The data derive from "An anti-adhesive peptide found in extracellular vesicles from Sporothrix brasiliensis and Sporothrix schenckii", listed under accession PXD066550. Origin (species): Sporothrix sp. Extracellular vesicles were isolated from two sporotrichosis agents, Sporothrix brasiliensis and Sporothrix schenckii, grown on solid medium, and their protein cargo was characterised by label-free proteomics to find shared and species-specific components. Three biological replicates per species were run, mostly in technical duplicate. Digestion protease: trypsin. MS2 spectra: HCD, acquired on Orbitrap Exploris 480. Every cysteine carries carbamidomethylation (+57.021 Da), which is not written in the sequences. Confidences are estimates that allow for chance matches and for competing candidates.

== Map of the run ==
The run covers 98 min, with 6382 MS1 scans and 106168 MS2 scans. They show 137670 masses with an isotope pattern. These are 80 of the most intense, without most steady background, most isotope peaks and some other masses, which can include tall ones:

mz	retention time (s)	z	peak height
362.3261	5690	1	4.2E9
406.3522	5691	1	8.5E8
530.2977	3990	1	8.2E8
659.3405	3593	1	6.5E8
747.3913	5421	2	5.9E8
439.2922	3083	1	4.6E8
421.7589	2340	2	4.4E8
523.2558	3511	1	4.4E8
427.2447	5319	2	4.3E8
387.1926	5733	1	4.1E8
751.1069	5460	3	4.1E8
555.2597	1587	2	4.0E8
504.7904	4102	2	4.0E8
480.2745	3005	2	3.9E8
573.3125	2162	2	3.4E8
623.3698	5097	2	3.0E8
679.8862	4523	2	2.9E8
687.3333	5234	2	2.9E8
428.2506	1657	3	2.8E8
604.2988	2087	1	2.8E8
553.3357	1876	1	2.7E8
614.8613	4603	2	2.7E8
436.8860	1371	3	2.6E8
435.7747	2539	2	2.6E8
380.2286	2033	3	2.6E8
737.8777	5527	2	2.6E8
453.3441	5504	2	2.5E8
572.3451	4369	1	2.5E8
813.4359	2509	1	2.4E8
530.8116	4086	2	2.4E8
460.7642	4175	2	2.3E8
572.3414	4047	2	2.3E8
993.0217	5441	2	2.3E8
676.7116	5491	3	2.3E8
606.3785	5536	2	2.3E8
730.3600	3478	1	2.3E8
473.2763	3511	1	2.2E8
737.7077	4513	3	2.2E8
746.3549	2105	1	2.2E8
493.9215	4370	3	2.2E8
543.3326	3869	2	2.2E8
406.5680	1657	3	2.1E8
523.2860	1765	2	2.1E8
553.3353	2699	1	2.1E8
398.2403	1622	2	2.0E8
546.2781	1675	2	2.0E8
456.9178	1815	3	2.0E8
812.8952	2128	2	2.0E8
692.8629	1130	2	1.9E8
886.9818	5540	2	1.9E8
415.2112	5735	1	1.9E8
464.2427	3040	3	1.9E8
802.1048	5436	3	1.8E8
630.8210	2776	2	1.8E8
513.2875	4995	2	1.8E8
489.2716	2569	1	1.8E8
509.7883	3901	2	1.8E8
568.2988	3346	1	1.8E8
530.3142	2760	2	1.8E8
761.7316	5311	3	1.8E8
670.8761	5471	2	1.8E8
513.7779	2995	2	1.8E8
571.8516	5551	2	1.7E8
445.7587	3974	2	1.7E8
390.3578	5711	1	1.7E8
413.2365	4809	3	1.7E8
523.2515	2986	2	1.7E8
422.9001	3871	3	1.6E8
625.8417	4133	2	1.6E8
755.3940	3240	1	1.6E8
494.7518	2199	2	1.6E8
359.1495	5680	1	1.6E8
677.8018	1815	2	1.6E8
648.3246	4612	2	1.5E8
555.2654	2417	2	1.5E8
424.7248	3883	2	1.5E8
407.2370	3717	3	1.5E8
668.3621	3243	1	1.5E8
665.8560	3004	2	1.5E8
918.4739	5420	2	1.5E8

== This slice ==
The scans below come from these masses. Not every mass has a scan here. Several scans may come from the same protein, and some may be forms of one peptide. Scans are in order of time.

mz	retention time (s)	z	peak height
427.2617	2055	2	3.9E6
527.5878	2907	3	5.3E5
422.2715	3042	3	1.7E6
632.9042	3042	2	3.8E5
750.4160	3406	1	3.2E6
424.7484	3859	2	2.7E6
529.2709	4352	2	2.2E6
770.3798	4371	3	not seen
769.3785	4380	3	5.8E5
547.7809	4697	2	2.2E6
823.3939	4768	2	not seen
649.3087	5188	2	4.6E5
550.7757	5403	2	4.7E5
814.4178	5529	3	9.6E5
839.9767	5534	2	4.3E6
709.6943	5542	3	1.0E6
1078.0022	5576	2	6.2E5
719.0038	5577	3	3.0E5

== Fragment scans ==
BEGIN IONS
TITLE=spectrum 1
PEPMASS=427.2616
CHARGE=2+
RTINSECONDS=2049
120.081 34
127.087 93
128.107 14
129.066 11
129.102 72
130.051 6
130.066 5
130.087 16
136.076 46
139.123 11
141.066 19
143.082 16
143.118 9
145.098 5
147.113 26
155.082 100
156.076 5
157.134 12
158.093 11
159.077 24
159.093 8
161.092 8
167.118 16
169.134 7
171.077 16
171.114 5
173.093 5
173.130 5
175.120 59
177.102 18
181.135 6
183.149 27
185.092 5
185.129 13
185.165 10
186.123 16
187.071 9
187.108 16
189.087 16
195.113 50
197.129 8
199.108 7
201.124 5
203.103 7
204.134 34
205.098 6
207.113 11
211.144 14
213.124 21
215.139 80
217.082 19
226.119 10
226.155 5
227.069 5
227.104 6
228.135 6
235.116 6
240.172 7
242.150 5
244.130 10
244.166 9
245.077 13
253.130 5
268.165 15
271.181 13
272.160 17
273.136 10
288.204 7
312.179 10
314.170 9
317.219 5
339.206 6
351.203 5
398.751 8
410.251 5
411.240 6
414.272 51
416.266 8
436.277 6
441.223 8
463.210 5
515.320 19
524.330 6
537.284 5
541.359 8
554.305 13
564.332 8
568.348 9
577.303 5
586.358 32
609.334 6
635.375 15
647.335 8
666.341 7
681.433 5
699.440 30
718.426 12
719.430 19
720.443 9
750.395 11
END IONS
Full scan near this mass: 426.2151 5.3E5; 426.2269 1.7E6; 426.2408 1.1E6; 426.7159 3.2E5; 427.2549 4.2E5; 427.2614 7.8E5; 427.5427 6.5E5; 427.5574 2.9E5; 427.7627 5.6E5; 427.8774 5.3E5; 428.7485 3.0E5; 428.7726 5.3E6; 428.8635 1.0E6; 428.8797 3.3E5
Marked peaks:
147.113 → y1
204.134 → y2
317.219 → y3
414.272 → y4
515.320 → y5
586.358 → y6
699.440 → y7
398.751 → y8 2+
155.082 → b2
268.165 → b3
339.206 → b4
129.102 → y1-H2O
130.087 → y1-NH3
186.123 → y2-H2O
187.108 → y2-NH3
568.348 → y6-H2O
681.433 → y7-H2O
127.087 → a2
240.172 → a3
Suggested sequence: GPLATPIGK 99%
Source protein: isocitrate dehydrogenase (NAD(+)) (IDH2, A0ABP0BVH6, Sporothrix eucalyptigena)

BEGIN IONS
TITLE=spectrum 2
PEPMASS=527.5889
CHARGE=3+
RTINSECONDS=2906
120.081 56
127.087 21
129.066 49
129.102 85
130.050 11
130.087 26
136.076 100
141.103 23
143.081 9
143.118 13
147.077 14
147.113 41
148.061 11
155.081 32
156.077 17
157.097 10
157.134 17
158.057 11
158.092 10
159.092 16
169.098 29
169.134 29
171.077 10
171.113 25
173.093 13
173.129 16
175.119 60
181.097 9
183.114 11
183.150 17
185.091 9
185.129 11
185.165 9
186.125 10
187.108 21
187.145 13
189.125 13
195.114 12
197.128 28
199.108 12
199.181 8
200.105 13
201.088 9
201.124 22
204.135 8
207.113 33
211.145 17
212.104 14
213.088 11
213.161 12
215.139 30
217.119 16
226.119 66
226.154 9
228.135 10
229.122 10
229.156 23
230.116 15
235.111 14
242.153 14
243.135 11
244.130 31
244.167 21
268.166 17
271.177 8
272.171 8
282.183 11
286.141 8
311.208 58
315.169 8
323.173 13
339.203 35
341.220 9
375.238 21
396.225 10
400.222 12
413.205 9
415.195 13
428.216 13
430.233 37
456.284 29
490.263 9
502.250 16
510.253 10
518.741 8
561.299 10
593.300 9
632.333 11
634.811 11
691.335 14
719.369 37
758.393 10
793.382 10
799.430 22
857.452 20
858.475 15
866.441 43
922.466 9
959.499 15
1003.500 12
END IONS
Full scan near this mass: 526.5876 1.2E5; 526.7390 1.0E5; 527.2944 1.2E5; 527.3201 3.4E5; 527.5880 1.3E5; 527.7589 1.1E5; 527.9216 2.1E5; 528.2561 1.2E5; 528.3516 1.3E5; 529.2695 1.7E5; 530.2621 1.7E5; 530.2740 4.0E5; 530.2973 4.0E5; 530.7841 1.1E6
Marked peaks:
175.119 → y1
375.238 → y3
490.263 → y4
561.299 → y5
632.333 → y6
719.369 → y7
866.441 → y8
1003.500 → y9
502.250 → y9 2+
691.335 → y12 2+
129.066 → b2
200.105 → b3
158.092 → y1-NH3
212.104 → int SAA-H2O
230.116 → int SAA
120.081 → F immonium
136.076 → Y immonium
Suggested sequence: GAAYNTHFSAADISR 99%
Source protein: Type II pantothenate kinase (SEUCBS140593_002562, A0ABP0B7L1, Sporothrix eucalyptigena)

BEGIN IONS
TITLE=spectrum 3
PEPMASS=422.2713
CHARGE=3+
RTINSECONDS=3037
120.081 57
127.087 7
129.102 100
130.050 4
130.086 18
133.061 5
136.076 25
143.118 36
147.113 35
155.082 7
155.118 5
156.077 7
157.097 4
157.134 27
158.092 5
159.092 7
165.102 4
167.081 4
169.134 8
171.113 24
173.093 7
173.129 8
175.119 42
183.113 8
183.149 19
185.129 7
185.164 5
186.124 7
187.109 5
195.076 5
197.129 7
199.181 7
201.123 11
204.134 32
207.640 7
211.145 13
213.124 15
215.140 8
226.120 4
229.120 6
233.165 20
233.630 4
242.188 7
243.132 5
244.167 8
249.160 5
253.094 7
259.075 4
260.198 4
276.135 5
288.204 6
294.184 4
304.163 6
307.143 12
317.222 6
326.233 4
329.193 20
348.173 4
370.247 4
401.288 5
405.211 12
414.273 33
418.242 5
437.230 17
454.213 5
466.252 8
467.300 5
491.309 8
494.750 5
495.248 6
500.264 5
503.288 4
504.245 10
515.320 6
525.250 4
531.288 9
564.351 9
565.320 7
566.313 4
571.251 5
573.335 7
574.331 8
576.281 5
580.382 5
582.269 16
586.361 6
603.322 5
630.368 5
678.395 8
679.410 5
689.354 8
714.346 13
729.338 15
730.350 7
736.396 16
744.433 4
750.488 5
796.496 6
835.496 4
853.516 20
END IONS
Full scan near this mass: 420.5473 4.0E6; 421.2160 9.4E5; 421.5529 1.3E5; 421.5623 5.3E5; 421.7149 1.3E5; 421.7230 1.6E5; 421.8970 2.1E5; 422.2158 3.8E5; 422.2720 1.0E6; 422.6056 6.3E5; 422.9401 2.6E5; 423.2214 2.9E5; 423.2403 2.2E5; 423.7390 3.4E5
Against scan 1, the neutral mass is about 411.28 Da heavier. Shared peaks include scan 1's y1, y2, y3, y4, y5 and y6. Shifted by that mass: scan 1's b4 to 750.488 (b8 here).
Marked peaks:
147.113 → y1
204.134 → y2
317.222 → y3
414.273 → y4
207.640 → y4 2+
515.320 → y5
586.361 → y6
796.496 → y8
853.516 → y9
491.309 → y10 2+
171.113 → b2
750.488 → b8
129.102 → y1-H2O
130.086 → y1-NH3
186.124 → y2-H2O
187.109 → y2-NH3
249.160 → y5-H2O 2+
835.496 → y9-H2O
143.118 → a2
370.247 → int ALKG
Suggested sequence: VALKGPLATPIGK 99%
Source protein: isocitrate dehydrogenase (NAD(+)) (IDH2, A0ABP0BVH6, Sporothrix eucalyptigena)

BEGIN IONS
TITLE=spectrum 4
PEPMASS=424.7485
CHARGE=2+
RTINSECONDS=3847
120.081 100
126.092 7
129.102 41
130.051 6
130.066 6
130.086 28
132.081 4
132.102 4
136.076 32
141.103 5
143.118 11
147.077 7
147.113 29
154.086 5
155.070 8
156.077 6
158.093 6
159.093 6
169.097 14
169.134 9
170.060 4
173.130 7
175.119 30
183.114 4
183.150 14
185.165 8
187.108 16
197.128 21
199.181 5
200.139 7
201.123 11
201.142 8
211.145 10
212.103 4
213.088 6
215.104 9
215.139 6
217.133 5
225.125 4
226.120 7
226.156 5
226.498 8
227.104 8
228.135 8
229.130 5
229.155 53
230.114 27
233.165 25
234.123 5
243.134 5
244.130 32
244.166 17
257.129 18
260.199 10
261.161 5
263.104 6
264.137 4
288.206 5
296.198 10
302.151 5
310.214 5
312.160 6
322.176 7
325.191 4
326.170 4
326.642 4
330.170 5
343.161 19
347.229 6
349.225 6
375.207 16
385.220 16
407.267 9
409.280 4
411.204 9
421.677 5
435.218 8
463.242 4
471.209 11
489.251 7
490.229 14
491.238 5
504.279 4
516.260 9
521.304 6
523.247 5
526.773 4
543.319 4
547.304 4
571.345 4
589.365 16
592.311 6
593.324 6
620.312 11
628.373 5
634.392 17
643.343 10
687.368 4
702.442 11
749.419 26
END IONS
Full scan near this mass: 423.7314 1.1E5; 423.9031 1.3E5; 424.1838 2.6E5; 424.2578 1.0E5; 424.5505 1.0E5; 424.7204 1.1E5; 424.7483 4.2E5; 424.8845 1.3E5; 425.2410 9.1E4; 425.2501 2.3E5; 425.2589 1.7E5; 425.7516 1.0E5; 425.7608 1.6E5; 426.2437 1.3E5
Marked peaks:
147.113 → y1
260.199 → y2
407.267 → y3
521.304 → y4
261.161 → y4 2+
634.392 → y5
749.419 → y6
375.207 → y6 2+
215.104 → b2
129.102 → y1-H2O
130.086 → y1-NH3
504.279 → y4-NH3
187.108 → a2
343.161 → int DIN
490.229 → int DINF
120.081 → F immonium
Suggested sequence: VDINFLK 70%; or VDLNFIK 30%
The I/L forms fit the peaks equally well.
Source protein: Saccharopine dehydrogenase (NADP+, L-glutamate-forming) (LYS9, A0ABP0DH20, Sporothrix epigloea)

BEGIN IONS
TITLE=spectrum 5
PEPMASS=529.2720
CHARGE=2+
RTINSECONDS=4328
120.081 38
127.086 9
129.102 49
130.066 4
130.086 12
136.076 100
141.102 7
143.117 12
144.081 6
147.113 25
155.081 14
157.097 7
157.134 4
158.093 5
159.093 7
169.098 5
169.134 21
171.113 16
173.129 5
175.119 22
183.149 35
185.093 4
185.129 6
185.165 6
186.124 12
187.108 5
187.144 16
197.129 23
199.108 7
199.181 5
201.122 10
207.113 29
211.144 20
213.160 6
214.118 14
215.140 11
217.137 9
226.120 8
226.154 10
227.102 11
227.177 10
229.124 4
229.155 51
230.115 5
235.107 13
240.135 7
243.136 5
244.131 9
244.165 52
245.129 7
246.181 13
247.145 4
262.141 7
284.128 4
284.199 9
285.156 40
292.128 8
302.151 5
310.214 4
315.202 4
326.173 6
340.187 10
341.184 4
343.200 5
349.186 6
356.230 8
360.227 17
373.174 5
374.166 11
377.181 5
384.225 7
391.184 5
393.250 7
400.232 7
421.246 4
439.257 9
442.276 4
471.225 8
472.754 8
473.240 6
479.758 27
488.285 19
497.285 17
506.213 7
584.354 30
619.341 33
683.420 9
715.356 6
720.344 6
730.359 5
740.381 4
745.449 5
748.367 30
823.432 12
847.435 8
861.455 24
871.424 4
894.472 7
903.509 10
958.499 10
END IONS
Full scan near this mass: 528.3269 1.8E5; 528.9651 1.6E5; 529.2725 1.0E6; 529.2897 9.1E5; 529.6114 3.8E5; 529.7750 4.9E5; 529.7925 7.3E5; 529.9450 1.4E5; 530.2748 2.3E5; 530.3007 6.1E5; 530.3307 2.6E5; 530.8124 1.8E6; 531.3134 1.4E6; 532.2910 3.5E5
Marked peaks:
147.113 → y1
246.181 → y2
393.250 → y3
619.341 → y5
823.432 → y7
894.472 → y8
235.107 → b2
292.128 → b3
129.102 → y1-H2O
130.086 → y1-NH3
229.155 → y2-NH3
207.113 → a2
302.151 → int GFP
473.240 → int PEFV
120.081 → F immonium
136.076 → Y immonium
Suggested sequence: YAGFPEFVK 99%
Source protein: Saccharopine dehydrogenase (NADP+, L-glutamate-forming) (LYS9, A0ABP0DH20, Sporothrix epigloea)

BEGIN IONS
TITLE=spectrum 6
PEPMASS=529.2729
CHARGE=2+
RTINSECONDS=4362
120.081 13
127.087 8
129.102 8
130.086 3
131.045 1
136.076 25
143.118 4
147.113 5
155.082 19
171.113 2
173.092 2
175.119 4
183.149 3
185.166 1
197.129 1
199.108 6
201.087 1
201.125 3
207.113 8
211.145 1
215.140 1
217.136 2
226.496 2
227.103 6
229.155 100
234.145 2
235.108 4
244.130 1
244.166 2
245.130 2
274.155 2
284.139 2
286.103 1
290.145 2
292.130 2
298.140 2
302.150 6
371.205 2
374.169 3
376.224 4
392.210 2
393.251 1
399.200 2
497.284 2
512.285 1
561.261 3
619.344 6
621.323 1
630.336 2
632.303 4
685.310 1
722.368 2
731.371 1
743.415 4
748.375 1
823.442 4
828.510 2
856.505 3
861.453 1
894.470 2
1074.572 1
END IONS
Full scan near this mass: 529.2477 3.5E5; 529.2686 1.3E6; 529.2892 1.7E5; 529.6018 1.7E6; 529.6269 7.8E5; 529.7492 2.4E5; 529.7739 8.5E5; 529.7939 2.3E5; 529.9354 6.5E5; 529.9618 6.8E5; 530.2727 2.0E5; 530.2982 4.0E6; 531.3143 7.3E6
The same precursor as scan 5. Recurring here: scan 5's b2, b3, y1, y3, y5, y7 and y8.
Marked peaks:
147.113 → y1
393.251 → y3
619.344 → y5
823.442 → y7
894.470 → y8
235.108 → b2
292.130 → b3
129.102 → y1-H2O
130.086 → y1-NH3
229.155 → y2-NH3
376.224 → y3-NH3
207.113 → a2
199.108 → int PE-CO
217.136 → int FP-CO
227.103 → int PE
245.130 → int FP
302.150 → int GFP
374.169 → int FPE
120.081 → F immonium
136.076 → Y immonium
Suggested sequence: YAGFPEFVK 99%
Source protein: Saccharopine dehydrogenase (NADP+, L-glutamate-forming) (LYS9, A0ABP0DH20, Sporothrix epigloea)

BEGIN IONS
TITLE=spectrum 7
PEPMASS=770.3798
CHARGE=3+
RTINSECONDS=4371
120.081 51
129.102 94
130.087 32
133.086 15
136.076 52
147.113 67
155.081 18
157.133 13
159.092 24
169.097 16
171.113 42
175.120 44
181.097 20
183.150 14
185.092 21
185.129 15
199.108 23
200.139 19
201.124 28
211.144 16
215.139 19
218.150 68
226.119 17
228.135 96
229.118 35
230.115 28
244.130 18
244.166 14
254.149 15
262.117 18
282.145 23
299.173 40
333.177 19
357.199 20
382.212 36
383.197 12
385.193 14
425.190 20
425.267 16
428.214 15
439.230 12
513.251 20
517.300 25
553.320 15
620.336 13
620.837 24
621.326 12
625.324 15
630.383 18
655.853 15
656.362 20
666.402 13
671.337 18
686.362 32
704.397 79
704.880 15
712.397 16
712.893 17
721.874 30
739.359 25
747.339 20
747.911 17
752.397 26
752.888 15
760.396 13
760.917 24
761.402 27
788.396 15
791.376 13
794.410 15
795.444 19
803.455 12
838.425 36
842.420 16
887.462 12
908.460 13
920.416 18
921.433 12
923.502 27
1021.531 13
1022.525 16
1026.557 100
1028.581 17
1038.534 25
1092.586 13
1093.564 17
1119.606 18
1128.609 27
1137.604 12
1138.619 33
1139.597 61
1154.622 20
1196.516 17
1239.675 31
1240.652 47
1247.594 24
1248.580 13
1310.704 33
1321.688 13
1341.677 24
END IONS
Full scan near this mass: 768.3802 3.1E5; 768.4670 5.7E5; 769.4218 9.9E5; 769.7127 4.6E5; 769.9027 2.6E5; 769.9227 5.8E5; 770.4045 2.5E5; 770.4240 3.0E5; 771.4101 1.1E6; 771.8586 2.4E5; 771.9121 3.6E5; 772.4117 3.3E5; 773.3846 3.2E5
Marked peaks:
147.113 → y1
791.376 → y6
920.416 → y7
625.324 → b6
788.396 → b7
887.462 → b8
129.102 → y1-H2O
130.087 → y1-NH3
760.396 → a7
136.076 → Y immonium
761.402 → a7 isotope
Suggested sequence: HVVTTSYVSPAMLELDQQCK via the M+3 peak 45%
Source protein: a variant or close relative of Saccharopine dehydrogenase (NADP+, L-glutamate-forming) (LYS9, A0ABP0DH20, Sporothrix epigloea), if the peptide is right

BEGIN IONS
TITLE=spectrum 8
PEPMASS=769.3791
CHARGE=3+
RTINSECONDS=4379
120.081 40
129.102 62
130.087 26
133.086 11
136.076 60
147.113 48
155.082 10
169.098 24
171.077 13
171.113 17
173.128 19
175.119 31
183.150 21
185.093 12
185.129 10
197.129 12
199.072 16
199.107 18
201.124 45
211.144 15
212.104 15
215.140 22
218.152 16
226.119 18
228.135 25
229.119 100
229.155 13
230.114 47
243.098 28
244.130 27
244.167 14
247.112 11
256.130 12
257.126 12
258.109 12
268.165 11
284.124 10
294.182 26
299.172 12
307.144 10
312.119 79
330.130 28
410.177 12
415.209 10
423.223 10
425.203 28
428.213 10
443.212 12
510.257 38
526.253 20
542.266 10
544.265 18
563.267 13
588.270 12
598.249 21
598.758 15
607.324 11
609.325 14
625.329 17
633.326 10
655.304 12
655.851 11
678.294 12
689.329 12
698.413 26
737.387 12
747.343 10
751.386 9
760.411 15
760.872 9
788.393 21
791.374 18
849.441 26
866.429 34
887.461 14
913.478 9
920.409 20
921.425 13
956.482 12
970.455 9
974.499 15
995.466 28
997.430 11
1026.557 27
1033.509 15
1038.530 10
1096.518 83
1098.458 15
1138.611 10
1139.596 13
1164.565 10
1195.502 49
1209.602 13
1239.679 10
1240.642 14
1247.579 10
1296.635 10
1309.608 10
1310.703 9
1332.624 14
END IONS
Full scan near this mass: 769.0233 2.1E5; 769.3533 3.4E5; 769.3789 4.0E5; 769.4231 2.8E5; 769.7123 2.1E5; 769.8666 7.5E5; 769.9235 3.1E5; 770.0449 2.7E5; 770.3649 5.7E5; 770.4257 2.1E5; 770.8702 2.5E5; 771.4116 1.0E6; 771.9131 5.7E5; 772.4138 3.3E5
Marked peaks:
147.113 → y1
307.144 → y2
563.267 → y4
678.294 → y5
791.374 → y6
920.409 → y7
1033.509 → y8
1332.624 → y11
625.329 → b6
788.393 → b7
887.461 → b8
974.499 → b9
129.102 → y1-H2O
130.087 → y1-NH3
607.324 → b6-H2O
956.482 → b9-H2O
136.076 → Y immonium
Suggested sequence: HVVTTSYVSPAMLELDQQCK 99%
Source protein: a variant or close relative of Saccharopine dehydrogenase (NADP+, L-glutamate-forming) (LYS9, A0ABP0DH20, Sporothrix epigloea)

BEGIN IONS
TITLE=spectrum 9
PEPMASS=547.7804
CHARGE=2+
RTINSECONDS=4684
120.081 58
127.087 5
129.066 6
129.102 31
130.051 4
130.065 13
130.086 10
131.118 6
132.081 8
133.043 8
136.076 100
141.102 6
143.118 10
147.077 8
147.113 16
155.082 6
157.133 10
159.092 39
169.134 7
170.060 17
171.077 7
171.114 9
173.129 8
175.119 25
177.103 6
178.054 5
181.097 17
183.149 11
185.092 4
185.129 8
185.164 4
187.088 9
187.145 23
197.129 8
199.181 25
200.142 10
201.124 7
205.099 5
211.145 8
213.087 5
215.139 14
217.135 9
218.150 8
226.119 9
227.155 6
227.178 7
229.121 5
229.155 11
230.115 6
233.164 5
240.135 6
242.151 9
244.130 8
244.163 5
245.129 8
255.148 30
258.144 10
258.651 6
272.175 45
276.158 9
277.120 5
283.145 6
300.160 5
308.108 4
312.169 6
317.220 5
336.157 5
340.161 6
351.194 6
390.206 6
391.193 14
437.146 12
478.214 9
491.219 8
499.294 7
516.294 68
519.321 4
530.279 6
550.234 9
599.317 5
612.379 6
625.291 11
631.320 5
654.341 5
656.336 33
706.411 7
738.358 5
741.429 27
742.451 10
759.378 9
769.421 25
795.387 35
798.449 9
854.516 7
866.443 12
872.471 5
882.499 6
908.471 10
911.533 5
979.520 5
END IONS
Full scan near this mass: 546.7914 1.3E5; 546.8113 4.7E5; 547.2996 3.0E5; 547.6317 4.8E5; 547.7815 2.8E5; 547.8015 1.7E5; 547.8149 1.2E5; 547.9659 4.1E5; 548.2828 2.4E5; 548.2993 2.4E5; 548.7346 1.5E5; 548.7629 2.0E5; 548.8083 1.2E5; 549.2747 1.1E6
Marked peaks:
147.113 → y1
276.158 → y2
478.214 → y4
795.387 → y7
908.471 → y8
129.102 → y1-H2O
130.086 → y1-NH3
258.144 → y2-H2O
272.175 → a2
120.081 → F immonium
159.092 → W immonium
Suggested sequence: WIGLFSDEK 99%
Source protein: Saccharopine dehydrogenase (NADP+, L-glutamate-forming) (LYS9, A0ABP0DH20, Sporothrix epigloea)

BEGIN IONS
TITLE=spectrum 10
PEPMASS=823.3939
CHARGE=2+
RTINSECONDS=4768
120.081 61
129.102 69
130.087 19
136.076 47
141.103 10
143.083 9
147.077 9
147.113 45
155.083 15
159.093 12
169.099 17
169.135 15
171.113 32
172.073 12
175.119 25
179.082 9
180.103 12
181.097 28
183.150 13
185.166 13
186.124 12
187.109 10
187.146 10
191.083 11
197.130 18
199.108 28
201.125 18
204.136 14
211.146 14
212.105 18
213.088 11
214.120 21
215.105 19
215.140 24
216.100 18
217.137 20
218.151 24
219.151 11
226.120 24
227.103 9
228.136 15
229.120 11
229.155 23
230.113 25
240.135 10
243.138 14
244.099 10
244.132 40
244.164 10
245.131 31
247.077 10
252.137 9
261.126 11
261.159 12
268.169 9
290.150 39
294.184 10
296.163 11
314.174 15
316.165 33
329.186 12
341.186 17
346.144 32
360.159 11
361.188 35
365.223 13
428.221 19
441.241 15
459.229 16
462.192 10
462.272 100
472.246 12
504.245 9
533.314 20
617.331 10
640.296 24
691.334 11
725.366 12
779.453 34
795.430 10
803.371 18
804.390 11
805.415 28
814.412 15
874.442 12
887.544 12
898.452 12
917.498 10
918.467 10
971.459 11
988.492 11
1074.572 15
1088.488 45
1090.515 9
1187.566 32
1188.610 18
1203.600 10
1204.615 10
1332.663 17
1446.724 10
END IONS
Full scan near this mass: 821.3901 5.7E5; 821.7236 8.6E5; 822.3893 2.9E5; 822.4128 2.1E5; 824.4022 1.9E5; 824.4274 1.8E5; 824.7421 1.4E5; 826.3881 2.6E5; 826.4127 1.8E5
Marked peaks:
147.113 → y1
204.136 → y2
640.296 → y6
803.371 → y7
1088.488 → y10
1187.566 → y11
215.105 → b2
346.144 → b3
459.229 → b4
129.102 → y1-H2O
130.087 → y1-NH3
186.124 → y2-H2O
988.492 → b9-H2O
187.109 → a2
136.076 → Y immonium
Suggested sequence: VDMLVGDIYGTDYGK 99%
Source protein: Type II pantothenate kinase (SEUCBS140593_002562, A0ABP0B7L1, Sporothrix eucalyptigena)

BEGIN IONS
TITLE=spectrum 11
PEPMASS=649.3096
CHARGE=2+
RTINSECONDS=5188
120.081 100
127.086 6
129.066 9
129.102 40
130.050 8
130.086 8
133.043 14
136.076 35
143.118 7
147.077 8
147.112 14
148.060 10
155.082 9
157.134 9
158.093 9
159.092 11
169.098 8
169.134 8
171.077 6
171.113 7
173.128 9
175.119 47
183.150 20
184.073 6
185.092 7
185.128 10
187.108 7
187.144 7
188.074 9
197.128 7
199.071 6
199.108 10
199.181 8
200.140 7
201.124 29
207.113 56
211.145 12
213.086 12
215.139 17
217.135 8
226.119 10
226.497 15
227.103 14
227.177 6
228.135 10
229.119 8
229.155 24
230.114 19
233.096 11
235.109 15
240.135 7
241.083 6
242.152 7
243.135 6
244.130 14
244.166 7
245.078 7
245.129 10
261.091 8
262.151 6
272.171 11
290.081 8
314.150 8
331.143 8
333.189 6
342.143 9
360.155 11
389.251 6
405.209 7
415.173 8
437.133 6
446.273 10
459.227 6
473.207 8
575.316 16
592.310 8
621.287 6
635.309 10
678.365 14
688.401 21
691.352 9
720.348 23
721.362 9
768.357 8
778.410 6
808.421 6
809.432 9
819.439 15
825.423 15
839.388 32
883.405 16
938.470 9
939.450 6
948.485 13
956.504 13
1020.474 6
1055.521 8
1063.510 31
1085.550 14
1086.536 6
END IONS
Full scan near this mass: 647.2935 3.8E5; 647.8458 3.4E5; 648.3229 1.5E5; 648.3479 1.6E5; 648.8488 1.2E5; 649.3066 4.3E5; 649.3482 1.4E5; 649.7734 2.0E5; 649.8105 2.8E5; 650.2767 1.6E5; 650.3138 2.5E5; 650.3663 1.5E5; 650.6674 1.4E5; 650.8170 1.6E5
Marked peaks:
175.119 → y1
262.151 → y2
333.189 → y3
446.273 → y4
575.316 → y5
688.401 → y6
819.439 → y7
948.485 → y8
1063.510 → y9
235.109 → b2
158.093 → y1-NH3
207.113 → a2
120.081 → F immonium
Suggested sequence: SFDEMLELASR 99%
Source protein: Type II pantothenate kinase (SEUCBS140593_002562, A0ABP0B7L1, Sporothrix eucalyptigena)

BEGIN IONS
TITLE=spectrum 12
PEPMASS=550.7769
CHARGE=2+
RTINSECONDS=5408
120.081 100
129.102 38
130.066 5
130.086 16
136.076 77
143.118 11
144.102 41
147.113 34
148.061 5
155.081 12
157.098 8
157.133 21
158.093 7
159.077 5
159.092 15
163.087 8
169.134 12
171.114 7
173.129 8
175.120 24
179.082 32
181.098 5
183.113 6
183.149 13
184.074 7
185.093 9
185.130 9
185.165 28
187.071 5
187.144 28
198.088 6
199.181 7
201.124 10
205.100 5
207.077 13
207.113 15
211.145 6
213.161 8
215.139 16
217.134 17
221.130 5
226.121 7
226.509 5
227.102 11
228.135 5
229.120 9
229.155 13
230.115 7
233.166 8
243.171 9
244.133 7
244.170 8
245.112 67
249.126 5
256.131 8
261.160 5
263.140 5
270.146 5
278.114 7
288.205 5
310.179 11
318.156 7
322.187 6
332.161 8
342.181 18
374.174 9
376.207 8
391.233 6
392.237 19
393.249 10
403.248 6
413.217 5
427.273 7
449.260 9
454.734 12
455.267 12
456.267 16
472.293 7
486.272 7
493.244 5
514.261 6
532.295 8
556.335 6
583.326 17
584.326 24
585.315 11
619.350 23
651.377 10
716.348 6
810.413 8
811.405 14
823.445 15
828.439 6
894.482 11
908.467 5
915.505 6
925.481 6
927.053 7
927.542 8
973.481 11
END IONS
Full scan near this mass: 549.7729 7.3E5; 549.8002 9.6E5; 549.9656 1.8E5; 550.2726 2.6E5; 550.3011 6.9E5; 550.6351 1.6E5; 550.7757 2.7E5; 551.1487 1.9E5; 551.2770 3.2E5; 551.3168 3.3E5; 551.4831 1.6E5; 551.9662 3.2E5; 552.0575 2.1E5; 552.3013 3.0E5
Marked peaks:
147.113 → y1
393.249 → y3
619.350 → y5
310.179 → y5 2+
823.445 → y7
894.482 → y8
207.077 → b1
278.114 → b2
129.102 → y1-H2O
130.086 → y1-NH3
229.155 → y2-NH3
179.082 → a1
374.174 → int FPE
120.081 → F immonium
136.076 → Y immonium
Suggested sequence: [+43.0058]-YAGFPEFVK 40%
Source protein: Saccharopine dehydrogenase (NADP+, L-glutamate-forming) (LYS9, A0ABP0DH20, Sporothrix epigloea), if the peptide is right

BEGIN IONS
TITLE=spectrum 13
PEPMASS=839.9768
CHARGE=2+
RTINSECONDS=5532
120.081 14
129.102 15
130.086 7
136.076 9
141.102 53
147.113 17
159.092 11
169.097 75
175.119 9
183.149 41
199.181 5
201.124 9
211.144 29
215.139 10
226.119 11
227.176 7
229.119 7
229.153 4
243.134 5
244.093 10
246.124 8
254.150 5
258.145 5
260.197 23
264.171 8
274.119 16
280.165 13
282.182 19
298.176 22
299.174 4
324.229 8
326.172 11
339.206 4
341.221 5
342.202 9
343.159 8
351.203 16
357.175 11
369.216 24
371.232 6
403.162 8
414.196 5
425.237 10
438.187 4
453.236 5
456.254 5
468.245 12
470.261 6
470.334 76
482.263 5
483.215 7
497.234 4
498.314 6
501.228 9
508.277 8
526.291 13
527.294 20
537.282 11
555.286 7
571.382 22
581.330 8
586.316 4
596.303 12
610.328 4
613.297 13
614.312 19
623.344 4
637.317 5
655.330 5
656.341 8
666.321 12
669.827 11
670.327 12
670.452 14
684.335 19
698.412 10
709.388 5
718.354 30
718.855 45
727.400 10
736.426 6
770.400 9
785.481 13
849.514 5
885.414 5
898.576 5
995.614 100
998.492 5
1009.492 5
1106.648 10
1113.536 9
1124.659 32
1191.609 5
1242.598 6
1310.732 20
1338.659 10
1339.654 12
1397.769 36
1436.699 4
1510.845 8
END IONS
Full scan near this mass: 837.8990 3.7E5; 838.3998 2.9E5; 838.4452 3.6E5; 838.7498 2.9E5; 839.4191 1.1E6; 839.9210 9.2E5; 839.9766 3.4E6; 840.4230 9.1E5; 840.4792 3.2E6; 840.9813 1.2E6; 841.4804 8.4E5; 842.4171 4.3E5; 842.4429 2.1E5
Marked peaks:
147.113 → y1
260.197 → y2
470.334 → y4
571.382 → y5
670.452 → y6
785.481 → y7
995.614 → y9
498.314 → y9 2+
1124.659 → y10
1310.732 → y11
1397.769 → y12
1510.845 → y13
169.097 → b2
282.182 → b3
369.216 → b4
555.286 → b5
684.335 → b6
1009.492 → b9
129.102 → y1-H2O
130.086 → y1-NH3
1106.648 → y10-H2O
264.171 → b3-H2O
351.203 → b4-H2O
537.282 → b5-H2O
666.321 → b6-H2O
1191.609 → b11-H2O
141.102 → a2
341.221 → a4
656.341 → a6
183.149 → int PI-CO
199.181 → int II-CO
201.124 → int IS
211.144 → int PI
227.176 → int II
229.119 → int ID
246.124 → int SW-CO
274.119 → int SW
280.165 → int PIS-H2O
298.176 → int PIS
324.229 → int PII
326.172 → int PID
403.162 → int SWE
425.237 → int PIDV
526.291 → int PIDVT
613.297 → int PISWE
623.344 → int PIDVTP
159.092 → W immonium
Suggested sequence: APISWEPIDVTPIIK 99%
Source protein: isocitrate dehydrogenase (NAD(+)) (IDH2, A0ABP0BVH6, Sporothrix eucalyptigena)

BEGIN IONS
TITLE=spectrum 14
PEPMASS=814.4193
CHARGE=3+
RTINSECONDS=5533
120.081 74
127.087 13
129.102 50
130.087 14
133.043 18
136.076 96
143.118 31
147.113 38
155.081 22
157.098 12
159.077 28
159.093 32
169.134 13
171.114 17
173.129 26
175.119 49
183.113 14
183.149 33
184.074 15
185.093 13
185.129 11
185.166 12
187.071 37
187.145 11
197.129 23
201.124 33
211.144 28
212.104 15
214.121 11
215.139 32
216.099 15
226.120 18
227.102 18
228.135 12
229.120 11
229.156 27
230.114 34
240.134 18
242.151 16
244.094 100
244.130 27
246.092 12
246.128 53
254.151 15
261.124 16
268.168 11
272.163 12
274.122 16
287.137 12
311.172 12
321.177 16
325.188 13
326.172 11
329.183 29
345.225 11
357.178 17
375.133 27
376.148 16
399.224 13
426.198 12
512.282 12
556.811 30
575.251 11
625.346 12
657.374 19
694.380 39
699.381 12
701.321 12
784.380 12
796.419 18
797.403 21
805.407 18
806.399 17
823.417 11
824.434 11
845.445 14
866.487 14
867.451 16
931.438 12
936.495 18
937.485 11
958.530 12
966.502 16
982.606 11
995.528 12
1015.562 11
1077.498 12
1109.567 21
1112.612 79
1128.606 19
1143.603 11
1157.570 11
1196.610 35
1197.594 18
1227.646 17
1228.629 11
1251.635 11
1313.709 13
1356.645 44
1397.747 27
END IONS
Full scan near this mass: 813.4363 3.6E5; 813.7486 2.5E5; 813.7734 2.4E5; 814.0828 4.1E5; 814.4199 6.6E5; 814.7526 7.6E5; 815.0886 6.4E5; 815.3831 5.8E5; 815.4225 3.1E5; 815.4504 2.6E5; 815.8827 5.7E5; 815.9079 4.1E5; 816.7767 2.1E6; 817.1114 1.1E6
Marked peaks:
147.113 → y1
958.530 → y8
1015.562 → y9
1112.612 → y10
556.811 → y10 2+
1227.646 → y11
1397.747 → y13
699.381 → y13 2+
187.071 → b2
244.094 → b3
357.178 → b4
129.102 → y1-H2O
130.087 → y1-NH3
229.156 → y2-NH3
1196.610 → b12-H2O
1197.594 → b12-NH3
159.077 → a2
216.099 → a3
329.183 → a4
242.151 → int AGI
254.151 → int GIT-H2O
268.168 → int PGI
272.163 → int GIT
326.172 → int LDP
375.133 → int MNE
399.224 → int IGLD
136.076 → Y immonium
Suggested sequence: DAGITVMNEIGLDPGIDHLYAVK 90%
Source protein: Saccharopine dehydrogenase (NADP+, L-glutamate-forming) (LYS9, A0ABP0DH20, Sporothrix epigloea)

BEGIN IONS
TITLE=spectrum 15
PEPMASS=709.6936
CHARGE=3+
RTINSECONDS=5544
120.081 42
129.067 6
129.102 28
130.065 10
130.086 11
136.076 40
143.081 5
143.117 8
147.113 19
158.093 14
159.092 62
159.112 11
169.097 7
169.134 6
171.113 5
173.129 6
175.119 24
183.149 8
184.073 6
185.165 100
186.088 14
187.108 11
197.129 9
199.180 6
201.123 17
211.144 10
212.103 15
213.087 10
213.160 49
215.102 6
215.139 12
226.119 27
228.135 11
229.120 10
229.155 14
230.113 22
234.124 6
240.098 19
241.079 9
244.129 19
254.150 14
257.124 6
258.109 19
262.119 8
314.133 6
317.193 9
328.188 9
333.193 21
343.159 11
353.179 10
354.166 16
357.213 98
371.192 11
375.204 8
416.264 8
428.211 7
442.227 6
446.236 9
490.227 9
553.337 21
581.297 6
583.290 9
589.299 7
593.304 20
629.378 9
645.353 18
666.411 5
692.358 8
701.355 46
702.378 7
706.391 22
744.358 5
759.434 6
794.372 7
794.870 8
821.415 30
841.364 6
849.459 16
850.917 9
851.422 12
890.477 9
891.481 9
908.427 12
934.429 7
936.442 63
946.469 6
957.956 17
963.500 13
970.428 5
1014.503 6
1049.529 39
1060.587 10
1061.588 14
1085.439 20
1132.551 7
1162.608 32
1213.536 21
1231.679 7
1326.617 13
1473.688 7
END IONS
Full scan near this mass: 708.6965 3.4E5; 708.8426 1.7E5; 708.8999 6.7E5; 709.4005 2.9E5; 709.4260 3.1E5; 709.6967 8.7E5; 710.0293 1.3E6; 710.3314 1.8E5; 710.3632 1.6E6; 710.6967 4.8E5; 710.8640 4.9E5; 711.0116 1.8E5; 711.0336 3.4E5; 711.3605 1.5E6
Marked peaks:
147.113 → y1
333.193 → y2
583.290 → y4
841.364 → y6
970.428 → y7
1085.439 → y8
1213.536 → y9
1326.617 → y10
1473.688 → y11
794.372 → y12 2+
850.917 → y13 2+
908.427 → y14 2+
957.956 → y15 2+
1014.503 → y16 2+
213.160 → b2
129.102 → y1-H2O
130.086 → y1-NH3
185.165 → a2
328.188 → int LVD
343.159 → int DIN
357.213 → int LKD
375.204 → int INF
442.227 → int VDIN
490.227 → int DINF
120.081 → F immonium
136.076 → Y immonium
159.092 → W immonium
794.870 → y12 2+ isotope
851.422 → y13 2+ isotope
Suggested sequence: VLVDINFLKDEEESYWK 99%
Source protein: Saccharopine dehydrogenase (NADP+, L-glutamate-forming) (LYS9, A0ABP0DH20, Sporothrix epigloea)

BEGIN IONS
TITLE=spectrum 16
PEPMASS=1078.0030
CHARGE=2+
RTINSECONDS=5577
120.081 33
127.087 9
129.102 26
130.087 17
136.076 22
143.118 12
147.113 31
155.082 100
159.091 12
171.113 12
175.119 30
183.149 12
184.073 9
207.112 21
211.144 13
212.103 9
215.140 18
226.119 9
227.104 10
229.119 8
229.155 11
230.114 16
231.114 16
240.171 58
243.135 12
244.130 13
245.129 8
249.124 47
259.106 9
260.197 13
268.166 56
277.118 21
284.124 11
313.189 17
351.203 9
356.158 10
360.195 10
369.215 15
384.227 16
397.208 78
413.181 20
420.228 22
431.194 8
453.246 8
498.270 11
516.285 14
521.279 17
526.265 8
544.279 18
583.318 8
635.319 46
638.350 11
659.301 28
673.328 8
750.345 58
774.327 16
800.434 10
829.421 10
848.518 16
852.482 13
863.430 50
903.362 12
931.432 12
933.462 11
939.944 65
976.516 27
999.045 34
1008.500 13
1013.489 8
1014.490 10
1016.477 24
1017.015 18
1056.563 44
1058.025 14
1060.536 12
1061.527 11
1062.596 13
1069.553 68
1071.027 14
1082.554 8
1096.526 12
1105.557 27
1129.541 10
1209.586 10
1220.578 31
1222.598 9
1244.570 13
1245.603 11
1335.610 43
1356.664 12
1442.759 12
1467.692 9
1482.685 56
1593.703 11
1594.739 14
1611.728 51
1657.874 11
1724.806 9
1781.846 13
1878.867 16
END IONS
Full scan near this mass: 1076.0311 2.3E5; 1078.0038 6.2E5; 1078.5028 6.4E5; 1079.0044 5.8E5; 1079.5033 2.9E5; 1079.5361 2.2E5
Marked peaks:
147.113 → y1
260.197 → y2
420.228 → y3
521.279 → y4
635.319 → y5
750.345 → y6
863.430 → y7
976.516 → y8
1105.557 → y9
1220.578 → y10
1335.610 → y11
1482.685 → y12
1611.728 → y13
1724.806 → y14
1781.846 → y15
1878.867 → y16
939.944 → y16 2+
1013.489 → y17 2+
277.118 → b2
431.194 → b4
544.279 → b5
129.102 → y1-H2O
130.087 → y1-NH3
659.301 → y11-H2O 2+
1593.703 → y13-H2O
931.432 → y16-NH3 2+
259.106 → b2-H2O
356.158 → b3-H2O
413.181 → b4-H2O
526.265 → b5-H2O
249.124 → a2
516.285 → a5
127.087 → int PG-CO
143.118 → int GI-CO
155.082 → int PG
171.113 → int GI
215.140 → int IE-CO
229.119 → int LD
243.135 → int IE
245.129 → int FP
268.166 → int PGI
397.208 → int PGIE
120.081 → F immonium
Suggested sequence: EFPGIEFDDELLDNTCLK 99%
Source protein: isocitrate dehydrogenase (NAD(+)) (IDH2, A0ABP0BVH6, Sporothrix eucalyptigena)

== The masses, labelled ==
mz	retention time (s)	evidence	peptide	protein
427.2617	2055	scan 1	GPLATPIGK	IDH2
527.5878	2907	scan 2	GAAYNTHFSAADISR	Type II pantothenate kinase (A0ABP0B7L1)
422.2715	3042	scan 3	VALKGPLATPIGK	IDH2
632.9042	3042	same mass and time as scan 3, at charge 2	VALKGPLATPIGK	IDH2
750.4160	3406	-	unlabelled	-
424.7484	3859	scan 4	VDINFLK (I or L uncertain)	LYS9
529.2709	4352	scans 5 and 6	YAGFPEFVK	LYS9
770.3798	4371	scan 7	HVVTTSYVSPAMLELDQQCK via the M+3 peak (only a guess)	a variant or close relative of LYS9, if the peptide is right
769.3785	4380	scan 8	HVVTTSYVSPAMLELDQQCK	a variant or close relative of LYS9
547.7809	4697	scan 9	WIGLFSDEK	LYS9
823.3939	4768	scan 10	VDMLVGDIYGTDYGK	Type II pantothenate kinase (A0ABP0B7L1)
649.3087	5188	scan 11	SFDEMLELASR	Type II pantothenate kinase (A0ABP0B7L1)
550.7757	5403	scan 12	[+43.0058]-YAGFPEFVK (only a guess)	LYS9, if the peptide is right
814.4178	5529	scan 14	DAGITVMNEIGLDPGIDHLYAVK	LYS9
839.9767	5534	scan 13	APISWEPIDVTPIIK	IDH2
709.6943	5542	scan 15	VLVDINFLKDEEESYWK	LYS9
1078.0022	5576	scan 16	EFPGIEFDDELLDNTCLK	IDH2
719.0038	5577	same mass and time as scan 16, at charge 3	EFPGIEFDDELLDNTCLK	IDH2

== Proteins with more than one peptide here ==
- Scans 1, 3, 13 and 16: 4 peptides of isocitrate dehydrogenase (NAD(+)) (IDH2, A0ABP0BVH6, Sporothrix eucalyptigena). These scans cover residues 80-94, 113-125 and 241-258 of its 383 residues.
- Scans 2, 10 and 11: 3 peptides of Type II pantothenate kinase (SEUCBS140593_002562, A0ABP0B7L1, Sporothrix eucalyptigena). These scans cover residues 364-374, 380-394 and 470-484 of its 594 residues.
- Scans 4, 5, 6, 8, 9, 14 and 15: 6 peptides of Saccharopine dehydrogenase (NADP+, L-glutamate-forming) (LYS9, A0ABP0DH20, Sporothrix epigloea) or of its close relatives. Scans 7 and 12 may belong here too.